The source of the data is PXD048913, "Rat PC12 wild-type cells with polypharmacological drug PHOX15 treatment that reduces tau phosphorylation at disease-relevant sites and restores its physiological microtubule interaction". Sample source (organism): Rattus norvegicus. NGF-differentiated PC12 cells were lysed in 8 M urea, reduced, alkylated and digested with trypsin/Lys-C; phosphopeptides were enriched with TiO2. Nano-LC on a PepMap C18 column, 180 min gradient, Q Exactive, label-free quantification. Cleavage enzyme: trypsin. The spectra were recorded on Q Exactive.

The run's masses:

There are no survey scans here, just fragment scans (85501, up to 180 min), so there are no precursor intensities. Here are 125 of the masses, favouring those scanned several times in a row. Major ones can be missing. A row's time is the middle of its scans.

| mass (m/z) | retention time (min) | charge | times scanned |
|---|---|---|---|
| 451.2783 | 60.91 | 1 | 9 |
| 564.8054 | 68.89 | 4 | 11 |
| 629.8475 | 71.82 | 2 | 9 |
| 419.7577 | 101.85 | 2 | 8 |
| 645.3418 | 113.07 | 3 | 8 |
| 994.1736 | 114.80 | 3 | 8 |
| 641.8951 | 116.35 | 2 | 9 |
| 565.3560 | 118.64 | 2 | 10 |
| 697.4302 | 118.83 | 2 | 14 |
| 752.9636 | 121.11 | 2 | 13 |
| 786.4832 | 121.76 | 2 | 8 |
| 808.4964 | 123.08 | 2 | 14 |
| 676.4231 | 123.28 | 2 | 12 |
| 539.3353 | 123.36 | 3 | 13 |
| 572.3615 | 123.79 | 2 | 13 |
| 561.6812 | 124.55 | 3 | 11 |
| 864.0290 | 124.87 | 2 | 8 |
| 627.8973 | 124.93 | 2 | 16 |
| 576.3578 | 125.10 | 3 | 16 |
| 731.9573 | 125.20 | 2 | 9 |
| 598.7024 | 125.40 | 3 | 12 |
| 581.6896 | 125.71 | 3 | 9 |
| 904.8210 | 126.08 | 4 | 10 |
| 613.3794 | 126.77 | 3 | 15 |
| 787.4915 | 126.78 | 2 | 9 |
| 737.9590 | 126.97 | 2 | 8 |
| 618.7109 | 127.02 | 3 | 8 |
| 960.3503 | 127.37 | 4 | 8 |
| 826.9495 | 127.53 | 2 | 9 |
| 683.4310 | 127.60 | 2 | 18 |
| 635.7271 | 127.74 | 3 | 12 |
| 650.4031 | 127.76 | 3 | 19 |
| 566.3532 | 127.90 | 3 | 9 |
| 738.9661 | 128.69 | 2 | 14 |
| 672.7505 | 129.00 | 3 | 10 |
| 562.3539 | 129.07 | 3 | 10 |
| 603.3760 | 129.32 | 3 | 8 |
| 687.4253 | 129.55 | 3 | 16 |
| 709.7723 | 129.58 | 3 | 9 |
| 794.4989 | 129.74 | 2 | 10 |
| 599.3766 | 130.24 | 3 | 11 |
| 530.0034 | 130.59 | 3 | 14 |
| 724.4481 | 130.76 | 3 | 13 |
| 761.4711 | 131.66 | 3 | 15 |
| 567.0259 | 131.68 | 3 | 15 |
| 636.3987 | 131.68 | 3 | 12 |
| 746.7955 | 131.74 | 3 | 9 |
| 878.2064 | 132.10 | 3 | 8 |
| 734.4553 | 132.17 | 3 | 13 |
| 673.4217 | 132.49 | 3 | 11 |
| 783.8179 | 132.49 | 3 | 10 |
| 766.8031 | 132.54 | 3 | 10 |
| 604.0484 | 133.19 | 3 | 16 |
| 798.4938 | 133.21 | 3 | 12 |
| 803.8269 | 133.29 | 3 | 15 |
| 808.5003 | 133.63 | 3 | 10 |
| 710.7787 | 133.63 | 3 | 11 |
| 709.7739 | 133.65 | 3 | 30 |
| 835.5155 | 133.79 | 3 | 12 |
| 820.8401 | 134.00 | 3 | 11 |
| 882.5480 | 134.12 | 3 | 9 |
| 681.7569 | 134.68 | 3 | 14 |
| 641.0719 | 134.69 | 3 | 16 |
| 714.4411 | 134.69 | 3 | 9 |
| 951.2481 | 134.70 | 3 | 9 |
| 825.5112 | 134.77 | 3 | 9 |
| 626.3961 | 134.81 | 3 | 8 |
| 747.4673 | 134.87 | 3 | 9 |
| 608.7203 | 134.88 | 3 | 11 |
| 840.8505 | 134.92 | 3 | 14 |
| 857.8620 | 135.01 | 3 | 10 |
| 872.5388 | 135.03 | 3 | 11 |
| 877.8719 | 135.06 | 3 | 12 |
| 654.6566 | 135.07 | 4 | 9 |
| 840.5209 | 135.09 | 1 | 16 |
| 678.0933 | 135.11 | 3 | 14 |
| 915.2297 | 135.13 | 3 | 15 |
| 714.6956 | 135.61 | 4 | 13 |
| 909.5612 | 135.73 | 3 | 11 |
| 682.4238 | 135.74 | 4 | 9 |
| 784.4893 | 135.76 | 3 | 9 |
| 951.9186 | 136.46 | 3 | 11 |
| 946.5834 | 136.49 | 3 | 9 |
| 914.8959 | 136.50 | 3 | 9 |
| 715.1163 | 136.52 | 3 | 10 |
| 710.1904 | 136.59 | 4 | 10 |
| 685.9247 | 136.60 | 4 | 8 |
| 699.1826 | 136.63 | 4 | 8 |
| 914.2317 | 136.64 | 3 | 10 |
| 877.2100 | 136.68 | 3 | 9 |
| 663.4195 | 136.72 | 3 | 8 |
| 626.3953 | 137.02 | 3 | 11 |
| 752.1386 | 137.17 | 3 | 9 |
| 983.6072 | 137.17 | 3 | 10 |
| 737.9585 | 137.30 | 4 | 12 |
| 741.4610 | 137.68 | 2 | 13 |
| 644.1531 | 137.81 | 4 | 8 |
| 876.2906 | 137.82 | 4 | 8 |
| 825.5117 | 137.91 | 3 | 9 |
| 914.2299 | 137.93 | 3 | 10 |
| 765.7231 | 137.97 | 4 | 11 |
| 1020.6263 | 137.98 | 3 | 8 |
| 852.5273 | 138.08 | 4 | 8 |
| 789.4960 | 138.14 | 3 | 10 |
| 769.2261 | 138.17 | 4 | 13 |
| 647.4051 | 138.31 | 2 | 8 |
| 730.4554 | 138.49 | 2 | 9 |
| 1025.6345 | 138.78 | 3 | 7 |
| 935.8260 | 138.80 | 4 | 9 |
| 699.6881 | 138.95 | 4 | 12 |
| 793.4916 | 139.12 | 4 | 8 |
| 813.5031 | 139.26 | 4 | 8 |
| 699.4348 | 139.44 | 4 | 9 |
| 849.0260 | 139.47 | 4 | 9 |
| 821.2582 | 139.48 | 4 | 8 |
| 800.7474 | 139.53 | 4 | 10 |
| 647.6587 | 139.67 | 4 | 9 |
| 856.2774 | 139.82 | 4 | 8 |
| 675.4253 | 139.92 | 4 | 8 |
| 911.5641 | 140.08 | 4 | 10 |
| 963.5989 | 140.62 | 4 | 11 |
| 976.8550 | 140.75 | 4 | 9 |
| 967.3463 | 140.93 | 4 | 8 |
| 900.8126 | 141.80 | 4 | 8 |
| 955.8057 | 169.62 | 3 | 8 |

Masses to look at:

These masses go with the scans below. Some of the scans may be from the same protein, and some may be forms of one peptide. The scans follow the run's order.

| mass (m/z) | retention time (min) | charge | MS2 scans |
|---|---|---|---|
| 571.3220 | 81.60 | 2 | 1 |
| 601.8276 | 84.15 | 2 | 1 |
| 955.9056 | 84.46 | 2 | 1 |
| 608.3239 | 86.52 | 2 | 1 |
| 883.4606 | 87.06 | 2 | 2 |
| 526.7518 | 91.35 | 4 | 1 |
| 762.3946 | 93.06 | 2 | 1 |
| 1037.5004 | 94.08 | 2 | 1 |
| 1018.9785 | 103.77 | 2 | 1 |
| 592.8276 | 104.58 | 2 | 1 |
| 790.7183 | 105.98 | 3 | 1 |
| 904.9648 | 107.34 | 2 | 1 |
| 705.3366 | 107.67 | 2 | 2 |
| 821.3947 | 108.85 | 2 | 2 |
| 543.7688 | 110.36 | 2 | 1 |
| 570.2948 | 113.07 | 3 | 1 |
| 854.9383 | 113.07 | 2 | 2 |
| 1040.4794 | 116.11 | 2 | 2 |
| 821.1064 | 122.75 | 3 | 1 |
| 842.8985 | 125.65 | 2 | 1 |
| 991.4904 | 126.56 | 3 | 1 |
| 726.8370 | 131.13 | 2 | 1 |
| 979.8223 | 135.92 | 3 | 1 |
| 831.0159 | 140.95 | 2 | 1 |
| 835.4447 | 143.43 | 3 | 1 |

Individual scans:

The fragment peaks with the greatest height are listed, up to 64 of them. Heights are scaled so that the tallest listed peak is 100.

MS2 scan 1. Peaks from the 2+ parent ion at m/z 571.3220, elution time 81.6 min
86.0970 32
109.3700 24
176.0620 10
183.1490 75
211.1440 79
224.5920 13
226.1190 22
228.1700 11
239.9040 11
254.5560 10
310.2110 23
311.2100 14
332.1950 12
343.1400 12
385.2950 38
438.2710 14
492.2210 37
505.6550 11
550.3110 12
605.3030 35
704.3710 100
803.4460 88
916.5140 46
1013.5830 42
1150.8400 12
Fragment matches:
- 332.1950: y3 +QGK
- 492.2210: y4 +C(+57.02)
- 605.3030: y5 +I
- 704.3710: y6 +V
- 803.4460: y7 +V
- 916.5140: y8 +L
- 1013.5830: y9 +P
- 226.1190: b3 +GAP
- 438.2710: b5 +LV
- 183.1490: int(PL-CO)
- 211.1440: int(PL)
- 310.2110: int(PLV)
- 86.0970: immonium L/I
Suggested sequence: GAPLVVIC(+57.02)QGK (confident, 99%)

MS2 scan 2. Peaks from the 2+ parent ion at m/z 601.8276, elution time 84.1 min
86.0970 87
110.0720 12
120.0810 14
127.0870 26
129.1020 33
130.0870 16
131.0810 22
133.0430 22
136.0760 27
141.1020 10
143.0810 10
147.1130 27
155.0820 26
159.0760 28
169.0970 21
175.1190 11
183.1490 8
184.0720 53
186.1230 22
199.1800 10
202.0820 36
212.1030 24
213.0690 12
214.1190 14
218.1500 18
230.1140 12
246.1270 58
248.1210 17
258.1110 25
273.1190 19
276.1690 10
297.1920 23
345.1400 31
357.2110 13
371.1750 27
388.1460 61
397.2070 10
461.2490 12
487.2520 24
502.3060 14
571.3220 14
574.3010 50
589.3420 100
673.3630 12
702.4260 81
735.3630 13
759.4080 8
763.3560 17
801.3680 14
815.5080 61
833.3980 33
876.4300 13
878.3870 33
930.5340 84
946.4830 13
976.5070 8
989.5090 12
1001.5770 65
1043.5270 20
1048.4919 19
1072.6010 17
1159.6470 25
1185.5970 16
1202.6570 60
Fragment matches:
- 147.1130: y1 +K
- 502.3060: y4 +QAR
- 589.3420: y5 +S
- 702.4260: y6 +I
- 815.5080: y7 +L
- 930.5340: y8 +D
- 1001.5770: y9 +A
- 1072.6010: y10 +A
- 202.0820: b2 +(+43.01)-SA
- 273.1190: b3 +A
- 388.1460: b4 +D
- 129.1020: y1-H2O
- 130.0870: y1-NH3
- 184.0720: b2-H2O
- 143.0810: int(AA)
- 86.0970: immonium L/I
Suggested sequence: (+43.01)-SAADLISQARK (probable, 90%)

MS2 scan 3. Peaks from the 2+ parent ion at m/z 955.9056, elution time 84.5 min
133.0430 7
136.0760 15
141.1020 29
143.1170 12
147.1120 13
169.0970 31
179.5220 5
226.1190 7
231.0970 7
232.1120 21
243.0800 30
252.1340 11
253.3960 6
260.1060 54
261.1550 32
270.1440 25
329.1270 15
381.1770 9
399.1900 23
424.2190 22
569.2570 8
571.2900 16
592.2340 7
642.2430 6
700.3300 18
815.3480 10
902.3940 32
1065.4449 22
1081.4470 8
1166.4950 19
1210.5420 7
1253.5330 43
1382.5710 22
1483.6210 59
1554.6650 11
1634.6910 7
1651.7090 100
Fragment matches:
- 147.1120: y1 +K
- 261.1550: y2 +N
- 424.2190: y3 +Y
- 571.2900: y4 +F
- 700.3300: y5 +E
- 815.3480: y6 +D
- 902.3940: y7 +S
- 1065.4449: y8 +Y
- 1166.4950: y9 +T
- 1253.5330: y10 +S
- 1382.5710: y11 +E
- 1483.6210: y12 +T
- 1554.6650: y13 +A
- 1651.7090: y14 +P
- 260.1060: b2 +VC(+57.02)
- 1634.6910: y14-NH3
- 232.1120: a2
- 141.1020: int(PA-CO)
- 169.0970: int(PA)
- 231.0970: int(TE)
- 252.1340: int(PAT-H2O)
- 270.1440: int(PAT)
- 329.1270: int(C(+57.02)PA)
- 399.1900: int(PATE)
- 133.0430: immonium C(cam)
- 136.0760: immonium Y
Suggested sequence: VC(+57.02)PATESTYSDEFYNK (confident, 99%)

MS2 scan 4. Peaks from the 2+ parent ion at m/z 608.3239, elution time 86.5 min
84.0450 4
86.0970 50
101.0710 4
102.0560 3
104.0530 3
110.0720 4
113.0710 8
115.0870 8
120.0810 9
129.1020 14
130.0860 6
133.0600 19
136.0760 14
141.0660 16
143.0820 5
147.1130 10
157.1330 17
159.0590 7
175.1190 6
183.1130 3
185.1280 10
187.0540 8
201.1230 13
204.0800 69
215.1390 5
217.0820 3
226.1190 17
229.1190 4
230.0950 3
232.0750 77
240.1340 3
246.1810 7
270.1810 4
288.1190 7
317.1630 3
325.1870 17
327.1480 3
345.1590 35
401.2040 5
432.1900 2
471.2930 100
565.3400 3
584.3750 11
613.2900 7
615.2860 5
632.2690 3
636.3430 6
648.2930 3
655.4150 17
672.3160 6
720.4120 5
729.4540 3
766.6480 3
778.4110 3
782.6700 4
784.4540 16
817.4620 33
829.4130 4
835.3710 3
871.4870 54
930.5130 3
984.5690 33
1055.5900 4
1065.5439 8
Fragment matches:
- 147.1130: y1 +K
- 246.1810: y2 +V
- 471.2930: y4 +PQ
- 584.3750: y5 +L
- 655.4150: y6 +A
- 784.4540: y7 +E
- 871.4870: y8 +S
- 984.5690: y9 +L
- 232.0750: b2 +C(+57.02)A
- 345.1590: b3 +L
- 432.1900: b4 +S
- 632.2690: b6 +EA
- 129.1020: y1-H2O
- 130.0860: y1-NH3
- 327.1480: b3-H2O
- 204.0800: a2
- 317.1630: a3
- 157.1330: int(AL-CO)
- 183.1130: int(LS-H2O)
- 185.1280: int(AL)
- 201.1230: int(LS)
- 217.0820: int(SE)
- 226.1190: int(PQ)
- 288.1190: int(SEA)
- 325.1870: int(PQV)
- 401.2040: int(ALSE)
- 84.0450: immonium E-H2O
- 86.0970: immonium L/I
- 101.0710: immonium Q
- 102.0560: immonium E
Suggested sequence: C(+57.02)ALSEALPQVK (confident, 99%)

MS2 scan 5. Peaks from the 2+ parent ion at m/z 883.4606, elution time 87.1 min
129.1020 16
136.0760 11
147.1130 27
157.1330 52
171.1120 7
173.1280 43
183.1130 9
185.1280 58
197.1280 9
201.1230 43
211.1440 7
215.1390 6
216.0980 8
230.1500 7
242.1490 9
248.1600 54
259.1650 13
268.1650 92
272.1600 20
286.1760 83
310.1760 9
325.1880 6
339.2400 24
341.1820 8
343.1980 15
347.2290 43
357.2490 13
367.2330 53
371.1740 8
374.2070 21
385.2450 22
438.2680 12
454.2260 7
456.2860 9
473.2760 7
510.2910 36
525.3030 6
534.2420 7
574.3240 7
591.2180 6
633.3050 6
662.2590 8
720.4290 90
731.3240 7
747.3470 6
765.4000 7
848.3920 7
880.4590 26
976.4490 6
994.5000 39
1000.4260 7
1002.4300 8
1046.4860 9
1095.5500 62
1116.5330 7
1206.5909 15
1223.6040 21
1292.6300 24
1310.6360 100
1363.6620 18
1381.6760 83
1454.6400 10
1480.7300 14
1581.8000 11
Fragment matches:
- 147.1130: y1 +K
- 248.1600: y2 +T
- 347.2290: y3 +V
- 510.2910: y4 +Y
- 720.4290: y6 +PL
- 880.4590: y7 +C(+57.02)
- 994.5000: y8 +N
- 1095.5500: y9 +T
- 1223.6040: y10 +Q
- 1310.6360: y11 +S
- 1381.6760: y12 +A
- 1581.8000: y14 +TV
- 185.1280: b2 +AI
- 286.1760: b3 +T
- 385.2450: b4 +V
- 456.2860: b5 +A
- 1046.4860: b10
- 129.1020: y1-H2O
- 230.1500: y2-H2O
- 1206.5909: y10-NH3
- 1292.6300: y11-H2O
- 1363.6620: y12-H2O
- 268.1650: b3-H2O
- 367.2330: b4-H2O
- 438.2680: b5-H2O
- 525.3030: b6-H2O
- 157.1330: a2
- 357.2490: a4
- 171.1120: int(VA)
- 173.1280: int(TV-CO)
- 183.1130: int(TV-H2O)
- 197.1280: int(IT-H2O)
- 201.1230: int(TV)
- 211.1440: int(PL)
- 215.1390: int(IT)
- 216.0980: int(SQ)
- 272.1600: int(TVA)
- 371.1740: int(C(+57.02)PL)
- 374.2070: int(PLY)
- 473.2760: int(PLYV)
- 574.3240: int(PLYVT)
- 136.0760: immonium Y
Suggested sequence: AITVASQTNC(+57.02)PLYVTK (confident, 99%)

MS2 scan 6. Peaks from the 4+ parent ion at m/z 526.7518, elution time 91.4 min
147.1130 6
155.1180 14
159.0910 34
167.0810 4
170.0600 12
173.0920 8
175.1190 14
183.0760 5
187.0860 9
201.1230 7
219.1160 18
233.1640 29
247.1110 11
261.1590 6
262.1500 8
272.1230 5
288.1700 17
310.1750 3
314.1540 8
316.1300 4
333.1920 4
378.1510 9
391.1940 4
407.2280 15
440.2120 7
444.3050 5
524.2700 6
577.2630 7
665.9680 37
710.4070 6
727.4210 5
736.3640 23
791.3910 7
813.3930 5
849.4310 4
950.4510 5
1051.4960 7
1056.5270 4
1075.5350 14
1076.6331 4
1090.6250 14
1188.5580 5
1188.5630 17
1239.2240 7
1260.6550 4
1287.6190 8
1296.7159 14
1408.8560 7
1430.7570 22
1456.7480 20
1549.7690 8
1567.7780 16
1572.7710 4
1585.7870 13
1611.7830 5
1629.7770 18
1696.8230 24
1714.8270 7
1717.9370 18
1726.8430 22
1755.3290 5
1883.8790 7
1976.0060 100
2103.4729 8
Fragment matches:
- 147.1130: y1 +K
- 310.1750: y2 +Y
- 407.2280: y3 +P
- 813.3930: y6 +FQM
- 950.4510: y7 +H
- 1051.4960: y8 +T
- 1188.5630: y9 +H
- 1287.6190: y10 +V
- 1572.7710: y13 +GID
- 1629.7770: y14 +G
- 1726.8430: y15 +P
- 247.1110: b2 +M(+15.99)V
- 378.1510: b3 +M
- 1611.7830: y14-H2O
- 314.1540: b3-CH4SO
- 219.1160: a2
Suggested sequence: M(+15.99)VMPGGIDVHTHFQMPYK (probable, 90%); or MVM(+15.99)PGGIDVHTHFQMPYK (unlikely, 5%)
Same sequence; the site is what is uncertain.

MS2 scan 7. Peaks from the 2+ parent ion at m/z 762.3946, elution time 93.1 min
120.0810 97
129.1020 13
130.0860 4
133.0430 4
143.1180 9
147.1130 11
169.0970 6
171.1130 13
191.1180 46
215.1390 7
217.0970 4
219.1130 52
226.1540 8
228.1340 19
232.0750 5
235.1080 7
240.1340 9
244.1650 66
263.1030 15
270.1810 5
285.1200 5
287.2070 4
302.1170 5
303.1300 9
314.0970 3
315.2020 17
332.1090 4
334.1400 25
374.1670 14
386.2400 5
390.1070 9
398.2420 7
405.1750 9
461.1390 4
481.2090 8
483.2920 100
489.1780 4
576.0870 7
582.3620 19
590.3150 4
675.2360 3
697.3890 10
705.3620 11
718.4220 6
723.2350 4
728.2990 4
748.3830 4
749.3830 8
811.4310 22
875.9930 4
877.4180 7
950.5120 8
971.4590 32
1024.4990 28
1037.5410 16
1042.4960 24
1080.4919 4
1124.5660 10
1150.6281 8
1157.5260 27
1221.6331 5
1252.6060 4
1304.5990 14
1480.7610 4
Fragment matches: -
Suggested sequence: unidentified
Some peaks fit a peptide that may have been co-isolated: FAFDAC(+57.02)NDVPAAPK (2+, m/z 761.85): y1 147.1130, b2 219.1130, y2 244.1650, y3 315.2020, y4 386.2400, b4 481.2090, y5 483.2920, y6 582.3620, y7 697.3890, y8 811.4310, y9 971.4590, y10 1042.4960, y11 1157.5260, y12 1304.5990

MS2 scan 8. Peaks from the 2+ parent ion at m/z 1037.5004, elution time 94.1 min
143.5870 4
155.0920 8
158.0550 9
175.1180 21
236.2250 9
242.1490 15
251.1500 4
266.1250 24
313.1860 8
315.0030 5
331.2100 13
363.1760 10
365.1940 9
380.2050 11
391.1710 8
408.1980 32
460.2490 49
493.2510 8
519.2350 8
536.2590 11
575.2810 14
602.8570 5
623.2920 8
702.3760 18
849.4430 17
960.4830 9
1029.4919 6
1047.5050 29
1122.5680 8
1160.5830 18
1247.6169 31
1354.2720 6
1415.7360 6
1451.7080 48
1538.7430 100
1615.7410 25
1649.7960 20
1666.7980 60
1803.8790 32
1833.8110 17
Fragment matches:
- 175.1180: y1 +R
- 331.2100: y3 +GV
- 460.2490: y4 +E
- 575.2810: y5 +D
- 960.4830: y9
- 1047.5050: y10 +S
- 1160.5830: y11 +L
- 1247.6169: y12 +S
- 1451.7080: y14 +GF
- 1538.7430: y15 +S
- 1666.7980: y16 +Q
- 1803.8790: y17 +H
- 158.0550: b1 +(+43.01)-N
- 408.1980: b3 +LH
- 536.2590: b4 +Q
- 623.2920: b5 +S
- 1029.4919: y10-H2O
- 1649.7960: y16-NH3
- 391.1710: b3-NH3
- 519.2350: b4-NH3
- 380.2050: a3
- 251.1500: int(LH)
- 266.1250: int(HQ)
Suggested sequence: (+43.01)-NLHQSGFSLSGTQVDEGVR (probable, 90%)

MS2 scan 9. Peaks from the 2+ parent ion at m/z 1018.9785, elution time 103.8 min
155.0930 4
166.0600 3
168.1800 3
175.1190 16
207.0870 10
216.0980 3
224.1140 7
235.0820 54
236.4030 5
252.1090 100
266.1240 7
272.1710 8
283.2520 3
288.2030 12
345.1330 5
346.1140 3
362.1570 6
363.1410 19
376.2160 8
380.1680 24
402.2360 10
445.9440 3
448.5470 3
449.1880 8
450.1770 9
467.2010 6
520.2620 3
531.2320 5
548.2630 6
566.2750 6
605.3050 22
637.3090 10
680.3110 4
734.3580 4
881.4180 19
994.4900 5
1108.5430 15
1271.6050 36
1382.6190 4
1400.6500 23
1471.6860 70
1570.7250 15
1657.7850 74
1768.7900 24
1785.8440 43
Fragment matches:
- 175.1190: y1 +R
- 288.2030: y2 +L
- 605.3050: y5 +GME
- 734.3580: y6 +E
- 881.4180: y7 +F
- 1108.5430: y9 +NI
- 1271.6050: y10 +Y
- 1400.6500: y11 +E
- 1471.6860: y12 +A
- 1657.7850: y14 +SV
- 1785.8440: y15 +Q
- 252.1090: b2 +NH
- 380.1680: b3 +Q
- 467.2010: b4 +S
- 566.2750: b5 +V
- 637.3090: b6 +A
- 235.0820: b2-NH3
- 362.1570: b3-H2O
- 363.1410: b3-NH3
- 449.1880: b4-H2O
- 450.1770: b4-NH3
- 548.2630: b5-H2O
- 224.1140: a2
- 216.0980: int(QS)
- 266.1240: int(HQ)
Suggested sequence: NHQSVAEYNIFEGMELR (confident, 99%)

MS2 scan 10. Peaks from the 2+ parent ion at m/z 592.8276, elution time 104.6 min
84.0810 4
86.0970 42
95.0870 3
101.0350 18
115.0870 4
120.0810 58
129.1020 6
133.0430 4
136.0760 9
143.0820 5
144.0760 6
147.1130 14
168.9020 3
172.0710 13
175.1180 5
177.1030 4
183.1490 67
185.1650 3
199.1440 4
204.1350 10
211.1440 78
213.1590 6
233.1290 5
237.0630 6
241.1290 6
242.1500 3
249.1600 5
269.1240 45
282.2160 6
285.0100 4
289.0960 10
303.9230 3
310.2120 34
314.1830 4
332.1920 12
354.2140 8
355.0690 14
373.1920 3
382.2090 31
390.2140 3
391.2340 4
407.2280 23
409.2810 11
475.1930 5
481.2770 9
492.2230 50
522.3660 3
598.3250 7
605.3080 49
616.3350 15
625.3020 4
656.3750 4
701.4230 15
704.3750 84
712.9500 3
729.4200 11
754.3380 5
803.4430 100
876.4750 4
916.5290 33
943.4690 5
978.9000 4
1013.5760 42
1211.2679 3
Compared with scan 1, the neutral mass is about 43.01 Da heavier. Recurring here: that scan's y3, y4, y5, y6, y7, y8 and y9. Shifted by that mass: that scan's b3 to 269.1240, b5 to 481.2770.
Fragment matches:
- 147.1130: y1 +K
- 204.1350: y2 +G
- 332.1920: y3 +Q
- 492.2230: y4 +C(+57.02)
- 605.3080: y5 +I
- 704.3750: y6 +V
- 803.4430: y7 +V
- 916.5290: y8 +L
- 1013.5760: y9 +P
- 101.0350: b1 +(+43.01)-G
- 172.0710: b2 +A
- 269.1240: b3 +P
- 382.2090: b4 +L
- 481.2770: b5 +V
- 129.1020: y1-H2O
- 314.1830: y3-H2O
- 475.1930: y4-NH3
- 144.0760: a2
- 241.1290: a3
- 354.2140: a4
- 183.1490: int(PL-CO)
- 185.1650: int(LV-CO)
- 199.1440: int(VV)
- 211.1440: int(PL)
- 213.1590: int(LV)
- 289.0960: int(C(+57.02)Q)
- 310.2120: int(PLV)
- 373.1920: int(VIC(+57.02))
- 409.2810: int(PLVV)
- 522.3660: int(PLVVI)
- 84.0810: immonium K-NH3
- 86.0970: immonium L/I
- 133.0430: immonium C(cam)
Suggested sequence: (+43.01)-GAPLVVIC(+57.02)QGK (probable, 90%)

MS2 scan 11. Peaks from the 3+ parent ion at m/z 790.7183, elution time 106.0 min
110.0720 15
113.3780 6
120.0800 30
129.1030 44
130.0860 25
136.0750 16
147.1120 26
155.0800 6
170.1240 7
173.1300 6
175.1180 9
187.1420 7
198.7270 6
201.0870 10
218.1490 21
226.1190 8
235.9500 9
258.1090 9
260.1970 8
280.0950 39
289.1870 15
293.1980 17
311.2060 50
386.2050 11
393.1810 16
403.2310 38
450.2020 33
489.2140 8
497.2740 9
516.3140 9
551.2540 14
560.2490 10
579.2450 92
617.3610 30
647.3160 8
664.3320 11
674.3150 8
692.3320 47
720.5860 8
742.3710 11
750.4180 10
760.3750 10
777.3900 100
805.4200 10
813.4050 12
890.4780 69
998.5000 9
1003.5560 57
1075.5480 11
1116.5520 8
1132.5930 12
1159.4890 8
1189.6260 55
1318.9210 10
Fragment matches: -
Suggested sequence: no reliable match

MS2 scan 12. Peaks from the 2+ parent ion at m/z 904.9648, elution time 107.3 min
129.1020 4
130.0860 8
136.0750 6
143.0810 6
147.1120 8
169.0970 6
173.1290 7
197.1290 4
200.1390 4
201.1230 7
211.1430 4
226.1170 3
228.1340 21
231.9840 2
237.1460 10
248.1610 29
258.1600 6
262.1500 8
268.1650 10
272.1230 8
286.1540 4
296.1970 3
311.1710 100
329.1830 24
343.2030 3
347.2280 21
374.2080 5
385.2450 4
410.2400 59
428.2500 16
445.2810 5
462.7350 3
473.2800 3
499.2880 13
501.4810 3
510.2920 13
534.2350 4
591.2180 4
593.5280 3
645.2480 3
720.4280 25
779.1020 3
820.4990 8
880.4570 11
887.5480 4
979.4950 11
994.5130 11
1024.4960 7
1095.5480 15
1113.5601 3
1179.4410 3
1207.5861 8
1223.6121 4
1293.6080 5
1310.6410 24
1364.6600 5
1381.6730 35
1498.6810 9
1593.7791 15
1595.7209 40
Against scan 5, this peptide measures about 43.01 Da heavier. Shared peaks include scan 5's y4, y6, y7, y8, y9, y10, y11 and y12. Moved by the same mass: scan 5's b2 to 228.1340, b3 to 329.1830, b4 to 428.2500, b5 to 499.2880.
Fragment matches:
- 147.1120: y1 +K
- 248.1610: y2 +T
- 347.2280: y3 +V
- 510.2920: y4 +Y
- 720.4280: y6 +PL
- 880.4570: y7 +C(+57.02)
- 994.5130: y8 +N
- 1095.5480: y9 +T
- 1223.6121: y10 +Q
- 1310.6410: y11 +S
- 1381.6730: y12 +A
- 228.1340: b2 +(+43.01)-AI
- 329.1830: b3 +T
- 428.2500: b4 +V
- 499.2880: b5 +A
- 129.1020: y1-H2O
- 130.0860: y1-NH3
- 1293.6080: y11-NH3
- 1364.6600: y12-NH3
- 311.1710: b3-H2O
- 410.2400: b4-H2O
- 200.1390: a2
- 173.1290: int(TV-CO)
- 201.1230: int(TV)
- 211.1430: int(PL)
- 374.2080: int(PLY)
- 385.2450: int(ITVA)
- 534.2350: int(C(+57.02)PLY)
- 136.0750: immonium Y
Suggested sequence: (+43.01)-AITVASQTNC(+57.02)PLYVTK (probable, 85%)

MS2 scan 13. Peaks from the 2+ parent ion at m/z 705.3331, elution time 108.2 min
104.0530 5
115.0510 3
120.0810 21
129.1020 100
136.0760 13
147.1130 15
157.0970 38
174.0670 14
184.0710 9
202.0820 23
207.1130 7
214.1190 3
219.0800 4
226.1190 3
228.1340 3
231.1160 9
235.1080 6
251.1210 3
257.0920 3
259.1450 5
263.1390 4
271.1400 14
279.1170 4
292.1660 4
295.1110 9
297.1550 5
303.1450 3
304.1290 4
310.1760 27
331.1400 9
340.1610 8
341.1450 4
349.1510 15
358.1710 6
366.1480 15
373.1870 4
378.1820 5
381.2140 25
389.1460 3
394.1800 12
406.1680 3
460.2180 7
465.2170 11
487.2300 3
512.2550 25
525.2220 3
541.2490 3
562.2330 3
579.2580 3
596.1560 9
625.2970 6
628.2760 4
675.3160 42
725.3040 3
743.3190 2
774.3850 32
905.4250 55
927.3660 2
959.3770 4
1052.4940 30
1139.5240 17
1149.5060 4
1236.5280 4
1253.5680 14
Fragment matches:
- 147.1130: y1 +K
- 310.1760: y2 +Y
- 381.2140: y3 +A
- 512.2550: y4 +M
- 675.3160: y5 +Y
- 774.3850: y6 +V
- 905.4250: y7 +M
- 1052.4940: y8 +F
- 1139.5240: y9 +S
- 1253.5680: y10 +N
- 157.0970: b2 +GV
- 271.1400: b3 +N
- 358.1710: b4 +S
- 292.1660: y2-H2O
- 340.1610: b4-H2O
- 341.1450: b4-NH3
- 487.2300: b5-H2O
- 129.1020: a2
- 184.0710: int(NS-H2O)
- 202.0820: int(NS)
- 207.1130: int(SF-CO)
- 214.1190: int(VN)
- 231.1160: int(MV)
- 235.1080: int(SF)
- 251.1210: int(FM-CO)
- 263.1390: int(VY)
- 279.1170: int(FM)
- 295.1110: int(YM)
- 331.1400: int(NSF-H2O)
- 349.1510: int(NSF)
- 366.1480: int(SFM)
- 378.1820: int(FMV)
- 394.1800: int(MVY)
- 465.2170: int(SFMV)
- 525.2220: int(MVYM)
- 541.2490: int(FMVY)
- 104.0530: immonium M
- 120.0810: immonium F
- 136.0760: immonium Y
Suggested sequence: GVNSFMVYMAYK (confident, 99%)

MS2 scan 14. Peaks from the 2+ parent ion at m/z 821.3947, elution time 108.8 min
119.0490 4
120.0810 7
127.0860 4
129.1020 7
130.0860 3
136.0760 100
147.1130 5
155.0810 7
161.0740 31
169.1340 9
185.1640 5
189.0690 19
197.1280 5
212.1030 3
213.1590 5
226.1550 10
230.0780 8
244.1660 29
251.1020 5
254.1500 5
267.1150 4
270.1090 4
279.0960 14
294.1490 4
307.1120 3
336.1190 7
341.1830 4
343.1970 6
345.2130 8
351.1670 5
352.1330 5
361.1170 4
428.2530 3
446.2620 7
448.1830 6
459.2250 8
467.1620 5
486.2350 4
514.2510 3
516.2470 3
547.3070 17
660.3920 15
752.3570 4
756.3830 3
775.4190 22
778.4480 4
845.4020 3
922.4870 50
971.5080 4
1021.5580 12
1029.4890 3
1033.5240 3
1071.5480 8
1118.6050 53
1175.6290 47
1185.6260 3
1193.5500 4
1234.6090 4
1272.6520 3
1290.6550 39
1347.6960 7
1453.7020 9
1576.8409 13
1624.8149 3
Fragment matches:
- 147.1130: y1 +K
- 244.1660: y2 +P
- 345.2130: y3 +T
- 446.2620: y4 +T
- 547.3070: y5 +T
- 660.3920: y6 +L
- 775.4190: y7 +D
- 922.4870: y8 +F
- 1021.5580: y9 +V
- 1118.6050: y10 +P
- 1175.6290: y11 +G
- 1290.6550: y12 +D
- 1453.7020: y13 +Y
- 189.0690: b2 +GM
- 352.1330: b3 +Y
- 467.1620: b4 +D
- 129.1020: y1-H2O
- 130.0860: y1-NH3
- 226.1550: y2-H2O
- 428.2530: y4-H2O
- 1272.6520: y12-H2O
- 161.0740: a2
- 127.0860: int(GP-CO)
- 155.0810: int(GP)
- 169.1340: int(PV-CO)
- 197.1280: int(PV)
- 251.1020: int(YD-CO)
- 254.1500: int(GPV)
- 270.1090: int(DGP)
- 279.0960: int(YD)
- 336.1190: int(YDG)
- 459.2250: int(PVFD)
- 120.0810: immonium F
- 136.0760: immonium Y
Suggested sequence: GMYDGPVFDLTTTPK (confident, 99%)

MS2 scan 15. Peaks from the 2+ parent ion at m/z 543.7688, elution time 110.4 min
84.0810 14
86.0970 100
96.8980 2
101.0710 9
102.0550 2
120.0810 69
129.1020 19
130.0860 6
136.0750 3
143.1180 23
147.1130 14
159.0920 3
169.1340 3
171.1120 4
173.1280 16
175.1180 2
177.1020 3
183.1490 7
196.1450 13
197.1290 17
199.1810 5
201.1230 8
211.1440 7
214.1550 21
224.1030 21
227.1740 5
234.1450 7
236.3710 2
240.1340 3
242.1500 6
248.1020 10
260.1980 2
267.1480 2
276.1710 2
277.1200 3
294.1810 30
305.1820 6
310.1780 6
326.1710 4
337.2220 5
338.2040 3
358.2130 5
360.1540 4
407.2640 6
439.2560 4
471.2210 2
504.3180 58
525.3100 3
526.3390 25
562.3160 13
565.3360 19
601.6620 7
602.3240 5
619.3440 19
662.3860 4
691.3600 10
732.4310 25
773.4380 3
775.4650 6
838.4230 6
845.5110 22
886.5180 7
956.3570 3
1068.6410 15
Fragment matches: -
Suggested sequence: no confident match

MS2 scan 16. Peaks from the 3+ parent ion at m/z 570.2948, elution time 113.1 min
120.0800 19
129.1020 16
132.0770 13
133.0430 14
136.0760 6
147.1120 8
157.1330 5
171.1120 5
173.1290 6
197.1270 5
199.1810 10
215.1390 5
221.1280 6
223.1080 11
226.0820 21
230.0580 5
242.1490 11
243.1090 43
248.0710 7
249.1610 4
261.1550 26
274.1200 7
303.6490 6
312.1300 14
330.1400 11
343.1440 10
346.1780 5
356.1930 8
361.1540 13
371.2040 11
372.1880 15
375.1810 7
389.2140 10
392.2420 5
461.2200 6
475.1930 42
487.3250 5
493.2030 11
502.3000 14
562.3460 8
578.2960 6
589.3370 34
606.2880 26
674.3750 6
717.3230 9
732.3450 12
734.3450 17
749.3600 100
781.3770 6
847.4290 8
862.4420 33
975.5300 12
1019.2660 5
Fragment matches:
- 147.1120: y1 +K
- 261.1550: y2 +N
- 389.2140: y3 +Q
- 502.3000: y4 +L
- 749.3600: y6 +C(+57.02)S
- 375.1810: y6²⁺
- 862.4420: y7 +L
- 975.5300: y8 +L
- 243.1090: b2 +NQ
- 330.1400: b3 +S
- 493.2030: b4 +Y
- 606.2880: b5 +L
- 734.3450: b6 +Q
- 847.4290: b7 +L
- 129.1020: y1-H2O
- 371.2040: y3-H2O
- 372.1880: y3-NH3
- 226.0820: b2-NH3
- 312.1300: b3-H2O
- 475.1930: b4-H2O
- 717.3230: b6-NH3
- 578.2960: a5
- 230.0580: int(C(+57.02)S-H2O)
- 242.1490: int(LQ)
- 248.0710: int(C(+57.02)S)
- 274.1200: int(LC(+57.02))
- 343.1440: int(LC(+57.02)S-H2O)
- 356.1930: int(LQN)
- 361.1540: int(LC(+57.02)S)
- 133.0430: immonium C(cam)
- 136.0760: immonium Y
Suggested sequence: NQSYLQLLC(+57.02)SLQNK (confident, 99%)

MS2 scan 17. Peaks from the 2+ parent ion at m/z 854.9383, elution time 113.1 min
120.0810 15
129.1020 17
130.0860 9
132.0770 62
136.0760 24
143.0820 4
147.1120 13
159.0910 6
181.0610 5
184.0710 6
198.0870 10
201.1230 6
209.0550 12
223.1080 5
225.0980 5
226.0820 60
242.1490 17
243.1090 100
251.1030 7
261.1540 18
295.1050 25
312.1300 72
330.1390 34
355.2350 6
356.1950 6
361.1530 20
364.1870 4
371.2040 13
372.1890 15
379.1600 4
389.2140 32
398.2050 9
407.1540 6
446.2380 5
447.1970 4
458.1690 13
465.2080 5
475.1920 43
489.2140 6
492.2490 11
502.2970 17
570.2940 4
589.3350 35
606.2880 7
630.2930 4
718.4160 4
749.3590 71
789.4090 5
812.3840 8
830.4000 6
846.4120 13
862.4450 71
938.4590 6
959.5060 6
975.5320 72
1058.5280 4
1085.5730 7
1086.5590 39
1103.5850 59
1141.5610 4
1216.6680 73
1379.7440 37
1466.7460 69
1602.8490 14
Same neutral mass as scan 16, at another charge and at about the same time. The peaks in common include that scan's b5, y1, y2, y3, y4, y6, y7 and y8.
Fragment matches:
- 147.1120: y1 +K
- 261.1540: y2 +N
- 389.2140: y3 +Q
- 502.2970: y4 +L
- 589.3350: y5 +S
- 749.3590: y6 +C(+57.02)
- 862.4450: y7 +L
- 975.5320: y8 +L
- 1103.5850: y9 +Q
- 1216.6680: y10 +L
- 1379.7440: y11 +Y
- 1466.7460: y12 +S
- 243.1090: b2 +NQ
- 330.1390: b3 +S
- 606.2880: b5 +YL
- 129.1020: y1-H2O
- 130.0860: y1-NH3
- 371.2040: y3-H2O
- 372.1890: y3-NH3
- 1085.5730: y9-H2O
- 1086.5590: y9-NH3
- 789.4090: y13-NH3²⁺
- 225.0980: b2-H2O
- 226.0820: b2-NH3
- 312.1300: b3-H2O
- 475.1920: b4-H2O
- 830.4000: b7-NH3
- 846.4120: parent-NH3²⁺
- 201.1230: int(SL)
- 223.1080: int(SY-CO)
- 242.1490: int(LQ)
- 251.1030: int(SY)
- 355.2350: int(LQL)
- 356.1950: int(LQN)
- 361.1530: int(LC(+57.02)S)
- 364.1870: int(SYL)
- 379.1600: int(QSY)
- 489.2140: int(C(+57.02)SLQ)
- 136.0760: immonium Y
Suggested sequence: NQSYLQLLC(+57.02)SLQNK (confident, 99%)

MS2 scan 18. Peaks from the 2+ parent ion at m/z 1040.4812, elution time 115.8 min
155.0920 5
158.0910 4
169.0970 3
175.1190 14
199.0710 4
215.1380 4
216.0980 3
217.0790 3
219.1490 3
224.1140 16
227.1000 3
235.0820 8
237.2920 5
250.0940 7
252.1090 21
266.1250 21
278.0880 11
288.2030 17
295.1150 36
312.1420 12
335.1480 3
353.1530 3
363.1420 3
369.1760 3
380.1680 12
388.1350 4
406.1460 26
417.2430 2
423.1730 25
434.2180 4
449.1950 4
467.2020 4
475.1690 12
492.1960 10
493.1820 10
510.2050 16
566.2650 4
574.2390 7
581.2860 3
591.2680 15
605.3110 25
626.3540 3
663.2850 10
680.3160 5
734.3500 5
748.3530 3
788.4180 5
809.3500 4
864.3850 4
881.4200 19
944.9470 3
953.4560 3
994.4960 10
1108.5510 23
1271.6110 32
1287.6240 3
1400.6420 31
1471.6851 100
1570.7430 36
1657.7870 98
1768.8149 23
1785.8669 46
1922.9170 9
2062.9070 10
Relative to scan 9, the neutral mass is about 43.01 Da heavier. The peaks in common include scan 9's y6, y7, y9, y10, y11, y12, y14 and y15. Moved by the same mass: scan 9's b2 to 295.1150, b3 to 423.1730, b4 to 510.2050, b6 to 680.3160.
Fragment matches:
- 175.1190: y1 +R
- 288.2030: y2 +L
- 417.2430: y3 +E
- 605.3110: y5 +GM
- 734.3500: y6 +E
- 881.4200: y7 +F
- 994.4960: y8 +I
- 1108.5510: y9 +N
- 1271.6110: y10 +Y
- 1400.6420: y11 +E
- 1471.6851: y12 +A
- 1570.7430: y13 +V
- 1657.7870: y14 +S
- 1785.8669: y15 +Q
- 1922.9170: y16 +H
- 295.1150: b2 +(+43.01)-NH
- 423.1730: b3 +Q
- 510.2050: b4 +S
- 680.3160: b6 +VA
- 809.3500: b7 +E
- 158.0910: y1-NH3
- 864.3850: y7-NH3
- 1768.8149: y15-NH3
- 953.4560: y16-NH3²⁺
- 278.0880: b2-NH3
- 406.1460: b3-NH3
- 492.1960: b4-H2O
- 493.1820: b4-NH3
- 591.2680: b5-H2O
- 663.2850: b6-NH3
- 216.0980: int(QS)
- 266.1250: int(HQ)
Suggested sequence: (+43.01)-NHQSVAEYNIFEGMELR (probable, 90%)

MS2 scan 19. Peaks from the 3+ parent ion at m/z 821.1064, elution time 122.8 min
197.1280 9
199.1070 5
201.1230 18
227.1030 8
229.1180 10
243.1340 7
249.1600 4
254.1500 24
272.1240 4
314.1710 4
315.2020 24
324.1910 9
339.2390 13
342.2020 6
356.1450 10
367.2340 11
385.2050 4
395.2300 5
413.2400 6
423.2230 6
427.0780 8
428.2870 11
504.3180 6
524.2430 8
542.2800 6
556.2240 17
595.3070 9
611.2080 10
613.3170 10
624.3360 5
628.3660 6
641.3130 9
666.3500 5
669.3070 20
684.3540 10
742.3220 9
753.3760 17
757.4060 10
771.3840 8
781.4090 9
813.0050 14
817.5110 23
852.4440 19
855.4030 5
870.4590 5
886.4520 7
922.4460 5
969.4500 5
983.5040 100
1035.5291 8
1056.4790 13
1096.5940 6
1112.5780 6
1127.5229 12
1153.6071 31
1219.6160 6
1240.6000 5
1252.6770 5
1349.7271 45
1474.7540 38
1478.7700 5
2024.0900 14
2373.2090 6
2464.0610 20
Fragment matches:
- 315.2020: y3 +PAK
- 428.2870: y4 +L
- 628.3660: y6 +AE
- 757.4060: y7 +E
- 886.4520: y8 +E
- 983.5040: y9 +P
- 1096.5940: y10 +L
- 1153.6071: y11 +G
- 1252.6770: y12 +V
- 1349.7271: y13 +P
- 1478.7700: y14 +E
- 229.1180: b2 +EV
- 342.2020: b3 +L
- 413.2400: b4 +A
- 542.2800: b5 +E
- 613.3170: b6 +A
- 684.3540: b7 +A
- 771.3840: b8 +S
- 870.4590: b9 +V
- 1112.5780: b11 +LE
- 324.1910: b3-H2O
- 395.2300: b4-H2O
- 595.3070: b6-H2O
- 666.3500: b7-H2O
- 753.3760: b8-H2O
- 852.4440: b9-H2O
- 201.1230: a2
- 197.1280: int(PV)
- 199.1070: int(EP-CO)
- 227.1030: int(EP)
- 243.1340: int(LE)
- 254.1500: int(PVG)
- 272.1240: int(AEA)
- 314.1710: int(LAE)
- 356.1450: int(PEE)
- 367.2340: int(PVGL)
- 385.2050: int(LAEA)
- 556.2240: int(PEEAE)
- 669.3070: int(PEEAEL)
Suggested sequence: EVLAEAASVLEPVGLPEEAELPAK (confident, 99%)
Probable second peptide in the scan: IYKVPSTETEALASNLMGMFEK (3+, m/z 820.41): y3 423.2230, b4 504.3180, y6 742.3220, y7 855.4030, y8 969.4500, y9 1056.4790, y10 1127.5229, b11 1219.6160, y11 1240.6000

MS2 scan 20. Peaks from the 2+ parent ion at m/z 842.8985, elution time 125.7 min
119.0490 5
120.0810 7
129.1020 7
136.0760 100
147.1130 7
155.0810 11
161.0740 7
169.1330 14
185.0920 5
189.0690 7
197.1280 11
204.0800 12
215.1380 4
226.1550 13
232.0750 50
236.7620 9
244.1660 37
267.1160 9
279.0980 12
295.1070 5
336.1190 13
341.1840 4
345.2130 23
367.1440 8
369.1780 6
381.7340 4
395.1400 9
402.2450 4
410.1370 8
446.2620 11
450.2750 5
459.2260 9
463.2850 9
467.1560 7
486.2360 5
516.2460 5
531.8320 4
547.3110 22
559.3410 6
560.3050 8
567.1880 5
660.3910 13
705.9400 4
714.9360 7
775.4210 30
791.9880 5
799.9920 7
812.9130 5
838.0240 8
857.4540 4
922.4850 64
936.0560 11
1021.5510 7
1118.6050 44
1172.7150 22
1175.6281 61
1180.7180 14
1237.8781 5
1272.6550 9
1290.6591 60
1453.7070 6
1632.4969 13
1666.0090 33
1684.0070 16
Compared with scan 14, the neutral mass is about 43.01 Da heavier. Shared peaks include that scan's y6, y7, y8, y9, y10, y11, y12 and y13. Shifted by that mass: that scan's b2 to 232.0750, b3 to 395.1400.
Fragment matches:
- 147.1130: y1 +K
- 244.1660: y2 +P
- 345.2130: y3 +T
- 446.2620: y4 +T
- 547.3110: y5 +T
- 660.3910: y6 +L
- 775.4210: y7 +D
- 922.4850: y8 +F
- 1021.5510: y9 +V
- 1118.6050: y10 +P
- 1175.6281: y11 +G
- 1290.6591: y12 +D
- 1453.7070: y13 +Y
- 232.0750: b2 +(+43.01)-GM
- 395.1400: b3 +Y
- 567.1880: b5 +DG
- 129.1020: y1-H2O
- 226.1550: y2-H2O
- 1272.6550: y12-H2O
- 204.0800: a2
- 367.1440: a3
- 155.0810: int(GP)
- 169.1330: int(PV-CO)
- 197.1280: int(PV)
- 215.1380: int(LT)
- 279.0980: int(YD)
- 336.1190: int(YDG)
- 369.1780: int(DGPV)
- 410.1370: int(MYD)
- 459.2260: int(PVFD)
- 467.1560: int(MYDG)
- 120.0810: immonium F
- 136.0760: immonium Y
Suggested sequence: (+43.01)-GMYDGPVFDLTTTPK (probable, 85%)

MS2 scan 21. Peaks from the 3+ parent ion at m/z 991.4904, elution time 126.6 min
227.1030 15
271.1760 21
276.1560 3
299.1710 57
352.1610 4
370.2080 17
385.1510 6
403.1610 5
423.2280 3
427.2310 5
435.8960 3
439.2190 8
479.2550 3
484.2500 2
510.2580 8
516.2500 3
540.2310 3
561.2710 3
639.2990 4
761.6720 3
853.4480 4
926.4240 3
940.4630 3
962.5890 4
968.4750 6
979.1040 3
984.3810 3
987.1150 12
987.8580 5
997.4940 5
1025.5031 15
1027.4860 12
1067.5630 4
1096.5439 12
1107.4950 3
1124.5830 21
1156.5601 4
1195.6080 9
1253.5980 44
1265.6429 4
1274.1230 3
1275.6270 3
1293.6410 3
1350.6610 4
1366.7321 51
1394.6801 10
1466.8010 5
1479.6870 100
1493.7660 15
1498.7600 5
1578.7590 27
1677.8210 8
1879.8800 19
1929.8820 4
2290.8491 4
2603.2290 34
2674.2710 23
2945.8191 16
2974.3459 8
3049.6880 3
Fragment matches:
- 276.1560: y2 +EK
- 439.2190: y3 +Y
- 510.2580: y4 +A
- 639.2990: y5 +E
- 940.4630: y8 +SLT
- 1027.4860: y9 +S
- 1253.5980: y11 +PE
- 1479.6870: y13 +PE
- 1578.7590: y14 +V
- 1677.8210: y15 +V
- 1929.8820: y17 +DH
- 2603.2290: y24
- 2674.2710: y25 +A
- 299.1710: b3 +(+43.01)-AAL
- 370.2080: b4 +A
- 427.2310: b5 +G
- 484.2500: b6 +G
- 1493.7660: b15
- 271.1760: a3
- 227.1030: int(PE)
- 352.1610: int(DHV)
- 540.2310: int(PEPES)
Suggested sequence: (+43.01)-AALAGGTTMIIDHVVPEPESSLTEAYEK (probable, 85%)

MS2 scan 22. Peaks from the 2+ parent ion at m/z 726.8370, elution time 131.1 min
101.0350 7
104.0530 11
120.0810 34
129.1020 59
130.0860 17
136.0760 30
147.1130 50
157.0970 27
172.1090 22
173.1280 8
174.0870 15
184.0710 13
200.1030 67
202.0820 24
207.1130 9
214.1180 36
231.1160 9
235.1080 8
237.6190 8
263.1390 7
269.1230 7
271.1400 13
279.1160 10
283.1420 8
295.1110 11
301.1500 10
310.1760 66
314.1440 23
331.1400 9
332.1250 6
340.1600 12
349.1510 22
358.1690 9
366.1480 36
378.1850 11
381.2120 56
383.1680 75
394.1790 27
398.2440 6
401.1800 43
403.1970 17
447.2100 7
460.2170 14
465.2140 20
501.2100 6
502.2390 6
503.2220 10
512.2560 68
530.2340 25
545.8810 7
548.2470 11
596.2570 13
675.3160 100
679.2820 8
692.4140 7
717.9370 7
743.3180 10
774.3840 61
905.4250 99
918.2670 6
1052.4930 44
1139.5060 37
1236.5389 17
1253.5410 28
Compared with scan 13, the neutral mass is about 43.01 Da heavier. Recurring here: that scan's y1, y2, y3, y4, y5, y6, y7 and y8. Shifted by that mass: that scan's b2 to 200.1030, b3 to 314.1440, b4 to 401.1800.
Fragment matches:
- 147.1130: y1 +K
- 310.1760: y2 +Y
- 381.2120: y3 +A
- 512.2560: y4 +M
- 675.3160: y5 +Y
- 774.3840: y6 +V
- 905.4250: y7 +M
- 1052.4930: y8 +F
- 101.0350: b1 +(+43.01)-G
- 200.1030: b2 +V
- 314.1440: b3 +N
- 401.1800: b4 +S
- 548.2470: b5 +F
- 679.2820: b6 +M
- 129.1020: y1-H2O
- 130.0860: y1-NH3
- 1236.5389: y10-NH3
- 383.1680: b4-H2O
- 530.2340: b5-H2O
- 172.1090: a2
- 174.0870: int(NS-CO)
- 184.0710: int(NS-H2O)
- 202.0820: int(NS)
- 207.1130: int(SF-CO)
- 214.1180: int(VN)
- 231.1160: int(MV)
- 235.1080: int(SF)
- 263.1390: int(VY)
- 279.1160: int(FM)
- 283.1420: int(VNS-H2O)
- 295.1110: int(YM)
- 301.1500: int(VNS)
- 331.1400: int(NSF-H2O)
- 349.1510: int(NSF)
- 366.1480: int(SFM)
- 378.1850: int(FMV)
- 394.1790: int(MVY)
- 465.2140: int(SFMV)
- 104.0530: immonium M
- 120.0810: immonium F
- 136.0760: immonium Y
Suggested sequence: (+43.01)-GVNSFMVYMAYK (probable, 90%)

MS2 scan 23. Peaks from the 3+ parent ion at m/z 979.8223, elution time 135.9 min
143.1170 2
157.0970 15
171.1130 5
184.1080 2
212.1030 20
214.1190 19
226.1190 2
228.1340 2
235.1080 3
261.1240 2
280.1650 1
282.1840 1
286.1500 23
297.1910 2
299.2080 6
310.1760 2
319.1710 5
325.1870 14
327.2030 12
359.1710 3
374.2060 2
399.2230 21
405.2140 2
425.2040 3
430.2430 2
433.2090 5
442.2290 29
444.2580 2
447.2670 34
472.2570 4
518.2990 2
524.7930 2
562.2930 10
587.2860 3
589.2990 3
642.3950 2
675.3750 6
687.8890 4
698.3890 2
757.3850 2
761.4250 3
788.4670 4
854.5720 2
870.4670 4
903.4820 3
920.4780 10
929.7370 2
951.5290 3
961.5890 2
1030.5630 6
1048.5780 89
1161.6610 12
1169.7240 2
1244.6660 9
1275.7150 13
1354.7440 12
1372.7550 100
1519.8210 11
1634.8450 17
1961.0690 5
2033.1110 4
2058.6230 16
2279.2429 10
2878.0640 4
Fragment matches: -
Suggested sequence: none found

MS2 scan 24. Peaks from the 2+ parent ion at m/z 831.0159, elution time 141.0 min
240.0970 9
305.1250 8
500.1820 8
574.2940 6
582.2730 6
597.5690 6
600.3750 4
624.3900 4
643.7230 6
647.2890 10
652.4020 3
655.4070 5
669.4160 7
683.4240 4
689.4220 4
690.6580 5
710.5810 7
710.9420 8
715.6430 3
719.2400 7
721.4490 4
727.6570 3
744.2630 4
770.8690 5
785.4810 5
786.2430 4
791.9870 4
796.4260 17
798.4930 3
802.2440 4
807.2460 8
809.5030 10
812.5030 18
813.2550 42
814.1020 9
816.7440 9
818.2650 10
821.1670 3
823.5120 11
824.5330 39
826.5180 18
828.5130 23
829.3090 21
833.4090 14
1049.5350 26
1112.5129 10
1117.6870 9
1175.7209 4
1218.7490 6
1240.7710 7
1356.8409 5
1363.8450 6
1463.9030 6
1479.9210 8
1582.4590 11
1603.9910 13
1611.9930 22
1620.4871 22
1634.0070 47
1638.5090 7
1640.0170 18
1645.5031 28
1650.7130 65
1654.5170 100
Fragment matches: -
Suggested sequence: unidentified

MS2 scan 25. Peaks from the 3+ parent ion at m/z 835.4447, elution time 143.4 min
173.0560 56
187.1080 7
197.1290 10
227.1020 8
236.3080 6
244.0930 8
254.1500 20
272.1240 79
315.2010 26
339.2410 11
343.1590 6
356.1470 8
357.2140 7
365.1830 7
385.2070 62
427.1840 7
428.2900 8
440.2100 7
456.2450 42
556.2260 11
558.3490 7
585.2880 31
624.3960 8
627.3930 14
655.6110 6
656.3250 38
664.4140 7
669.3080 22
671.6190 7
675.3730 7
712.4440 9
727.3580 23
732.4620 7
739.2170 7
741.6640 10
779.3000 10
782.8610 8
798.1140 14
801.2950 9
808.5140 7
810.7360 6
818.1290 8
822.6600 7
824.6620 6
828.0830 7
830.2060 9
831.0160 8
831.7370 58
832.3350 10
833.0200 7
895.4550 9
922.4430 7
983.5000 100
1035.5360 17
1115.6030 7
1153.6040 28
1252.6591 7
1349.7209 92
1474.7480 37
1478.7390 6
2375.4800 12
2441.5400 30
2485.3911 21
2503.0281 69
Against scan 19, this peptide measures about 43.01 Da heavier. The peaks in common include scan 19's y3, y4, y9, y11 and y13. Moved by the same mass: scan 19's b3 to 385.2070, b4 to 456.2450, b5 to 585.2880, b6 to 656.3250, b7 to 727.3580.
Fragment matches:
- 315.2010: y3 +PAK
- 428.2900: y4 +L
- 983.5000: y9
- 1153.6040: y11 +GL
- 1349.7209: y13 +PV
- 675.3730: y13²⁺
- 173.0560: b1 +(+43.01)-E
- 272.1240: b2 +V
- 385.2070: b3 +L
- 456.2450: b4 +A
- 585.2880: b5 +E
- 656.3250: b6 +A
- 727.3580: b7 +A
- 1252.6591: b12
- 895.4550: b9-H2O
- 357.2140: a3
- 187.1080: int(SV)
- 197.1290: int(PV)
- 227.1020: int(EP)
- 254.1500: int(PVG)
- 343.1590: int(AEAA)
- 356.1470: int(PEE)
- 427.1840: int(PEEA)
- 556.2260: int(PEEAE)
- 669.3080: int(PEEAEL)
Suggested sequence: (+43.01)-EVLAEAASVLEPVGLPEEAELPAK (probable, 90%)

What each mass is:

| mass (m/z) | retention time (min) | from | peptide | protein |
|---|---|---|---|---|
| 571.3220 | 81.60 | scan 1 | GAPLVVIC(+57.02)QGK | Dpysl3 |
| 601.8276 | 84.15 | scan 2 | (+43.01)-SAADLISQARK | Dpysl3 |
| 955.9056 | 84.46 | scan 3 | VC(+57.02)PATESTYSDEFYNK | Uba6 |
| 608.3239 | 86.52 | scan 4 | C(+57.02)ALSEALPQVK | Zwint |
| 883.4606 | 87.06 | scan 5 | AITVASQTNC(+57.02)PLYVTK | Dpysl3 |
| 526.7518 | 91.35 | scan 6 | M(+15.99)VMPGGIDVHTHFQMPYK (site uncertain) | Dpysl3 |
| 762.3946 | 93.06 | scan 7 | unassigned | - |
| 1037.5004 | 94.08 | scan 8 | (+43.01)-NLHQSGFSLSGTQVDEGVR | Dpysl3 |
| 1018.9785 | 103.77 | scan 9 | NHQSVAEYNIFEGMELR | Dpysl3 |
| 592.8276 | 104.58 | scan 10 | (+43.01)-GAPLVVIC(+57.02)QGK | Dpysl3 |
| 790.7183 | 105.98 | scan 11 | unassigned | - |
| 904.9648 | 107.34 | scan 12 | (+43.01)-AITVASQTNC(+57.02)PLYVTK | Dpysl3 |
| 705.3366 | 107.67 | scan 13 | GVNSFMVYMAYK | Dpysl3 |
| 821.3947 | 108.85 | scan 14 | GMYDGPVFDLTTTPK | Dpysl3 |
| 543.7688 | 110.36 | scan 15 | unassigned | - |
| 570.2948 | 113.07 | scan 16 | NQSYLQLLC(+57.02)SLQNK | Zwint |
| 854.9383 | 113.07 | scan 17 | NQSYLQLLC(+57.02)SLQNK | Zwint |
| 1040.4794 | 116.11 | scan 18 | (+43.01)-NHQSVAEYNIFEGMELR | Dpysl3 |
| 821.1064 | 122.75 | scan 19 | EVLAEAASVLEPVGLPEEAELPAK | Zwint |
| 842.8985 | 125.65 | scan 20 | (+43.01)-GMYDGPVFDLTTTPK | Dpysl3 |
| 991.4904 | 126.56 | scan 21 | (+43.01)-AALAGGTTMIIDHVVPEPESSLTEAYEK | Dpysl3 |
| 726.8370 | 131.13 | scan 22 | (+43.01)-GVNSFMVYMAYK | Dpysl3 |
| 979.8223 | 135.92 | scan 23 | unassigned | - |
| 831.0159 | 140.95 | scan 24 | unassigned | - |
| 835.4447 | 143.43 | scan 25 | (+43.01)-EVLAEAASVLEPVGLPEEAELPAK | Zwint |

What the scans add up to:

- Scans 1, 2, 5, 6, 8, 9, 10, 12, 13, 14, 18, 20, 21 and 22: 9 peptides of Dihydropyrimidinase-related protein 3 (Dpysl3, Q62952). These scans cover residues 64-81, 95-122, 160-171, 239-254, 259-269, 424-451, 497-511 and 532-550 of its 570 residues.
- Scans 4, 16, 17, 19 and 25: 3 peptides of Outer kinetochore KNL1 complex subunit ZWINT (Zwint, Q8VIL3). These scans cover residues 35-58, 134-144 and 230-243 of its 266 residues.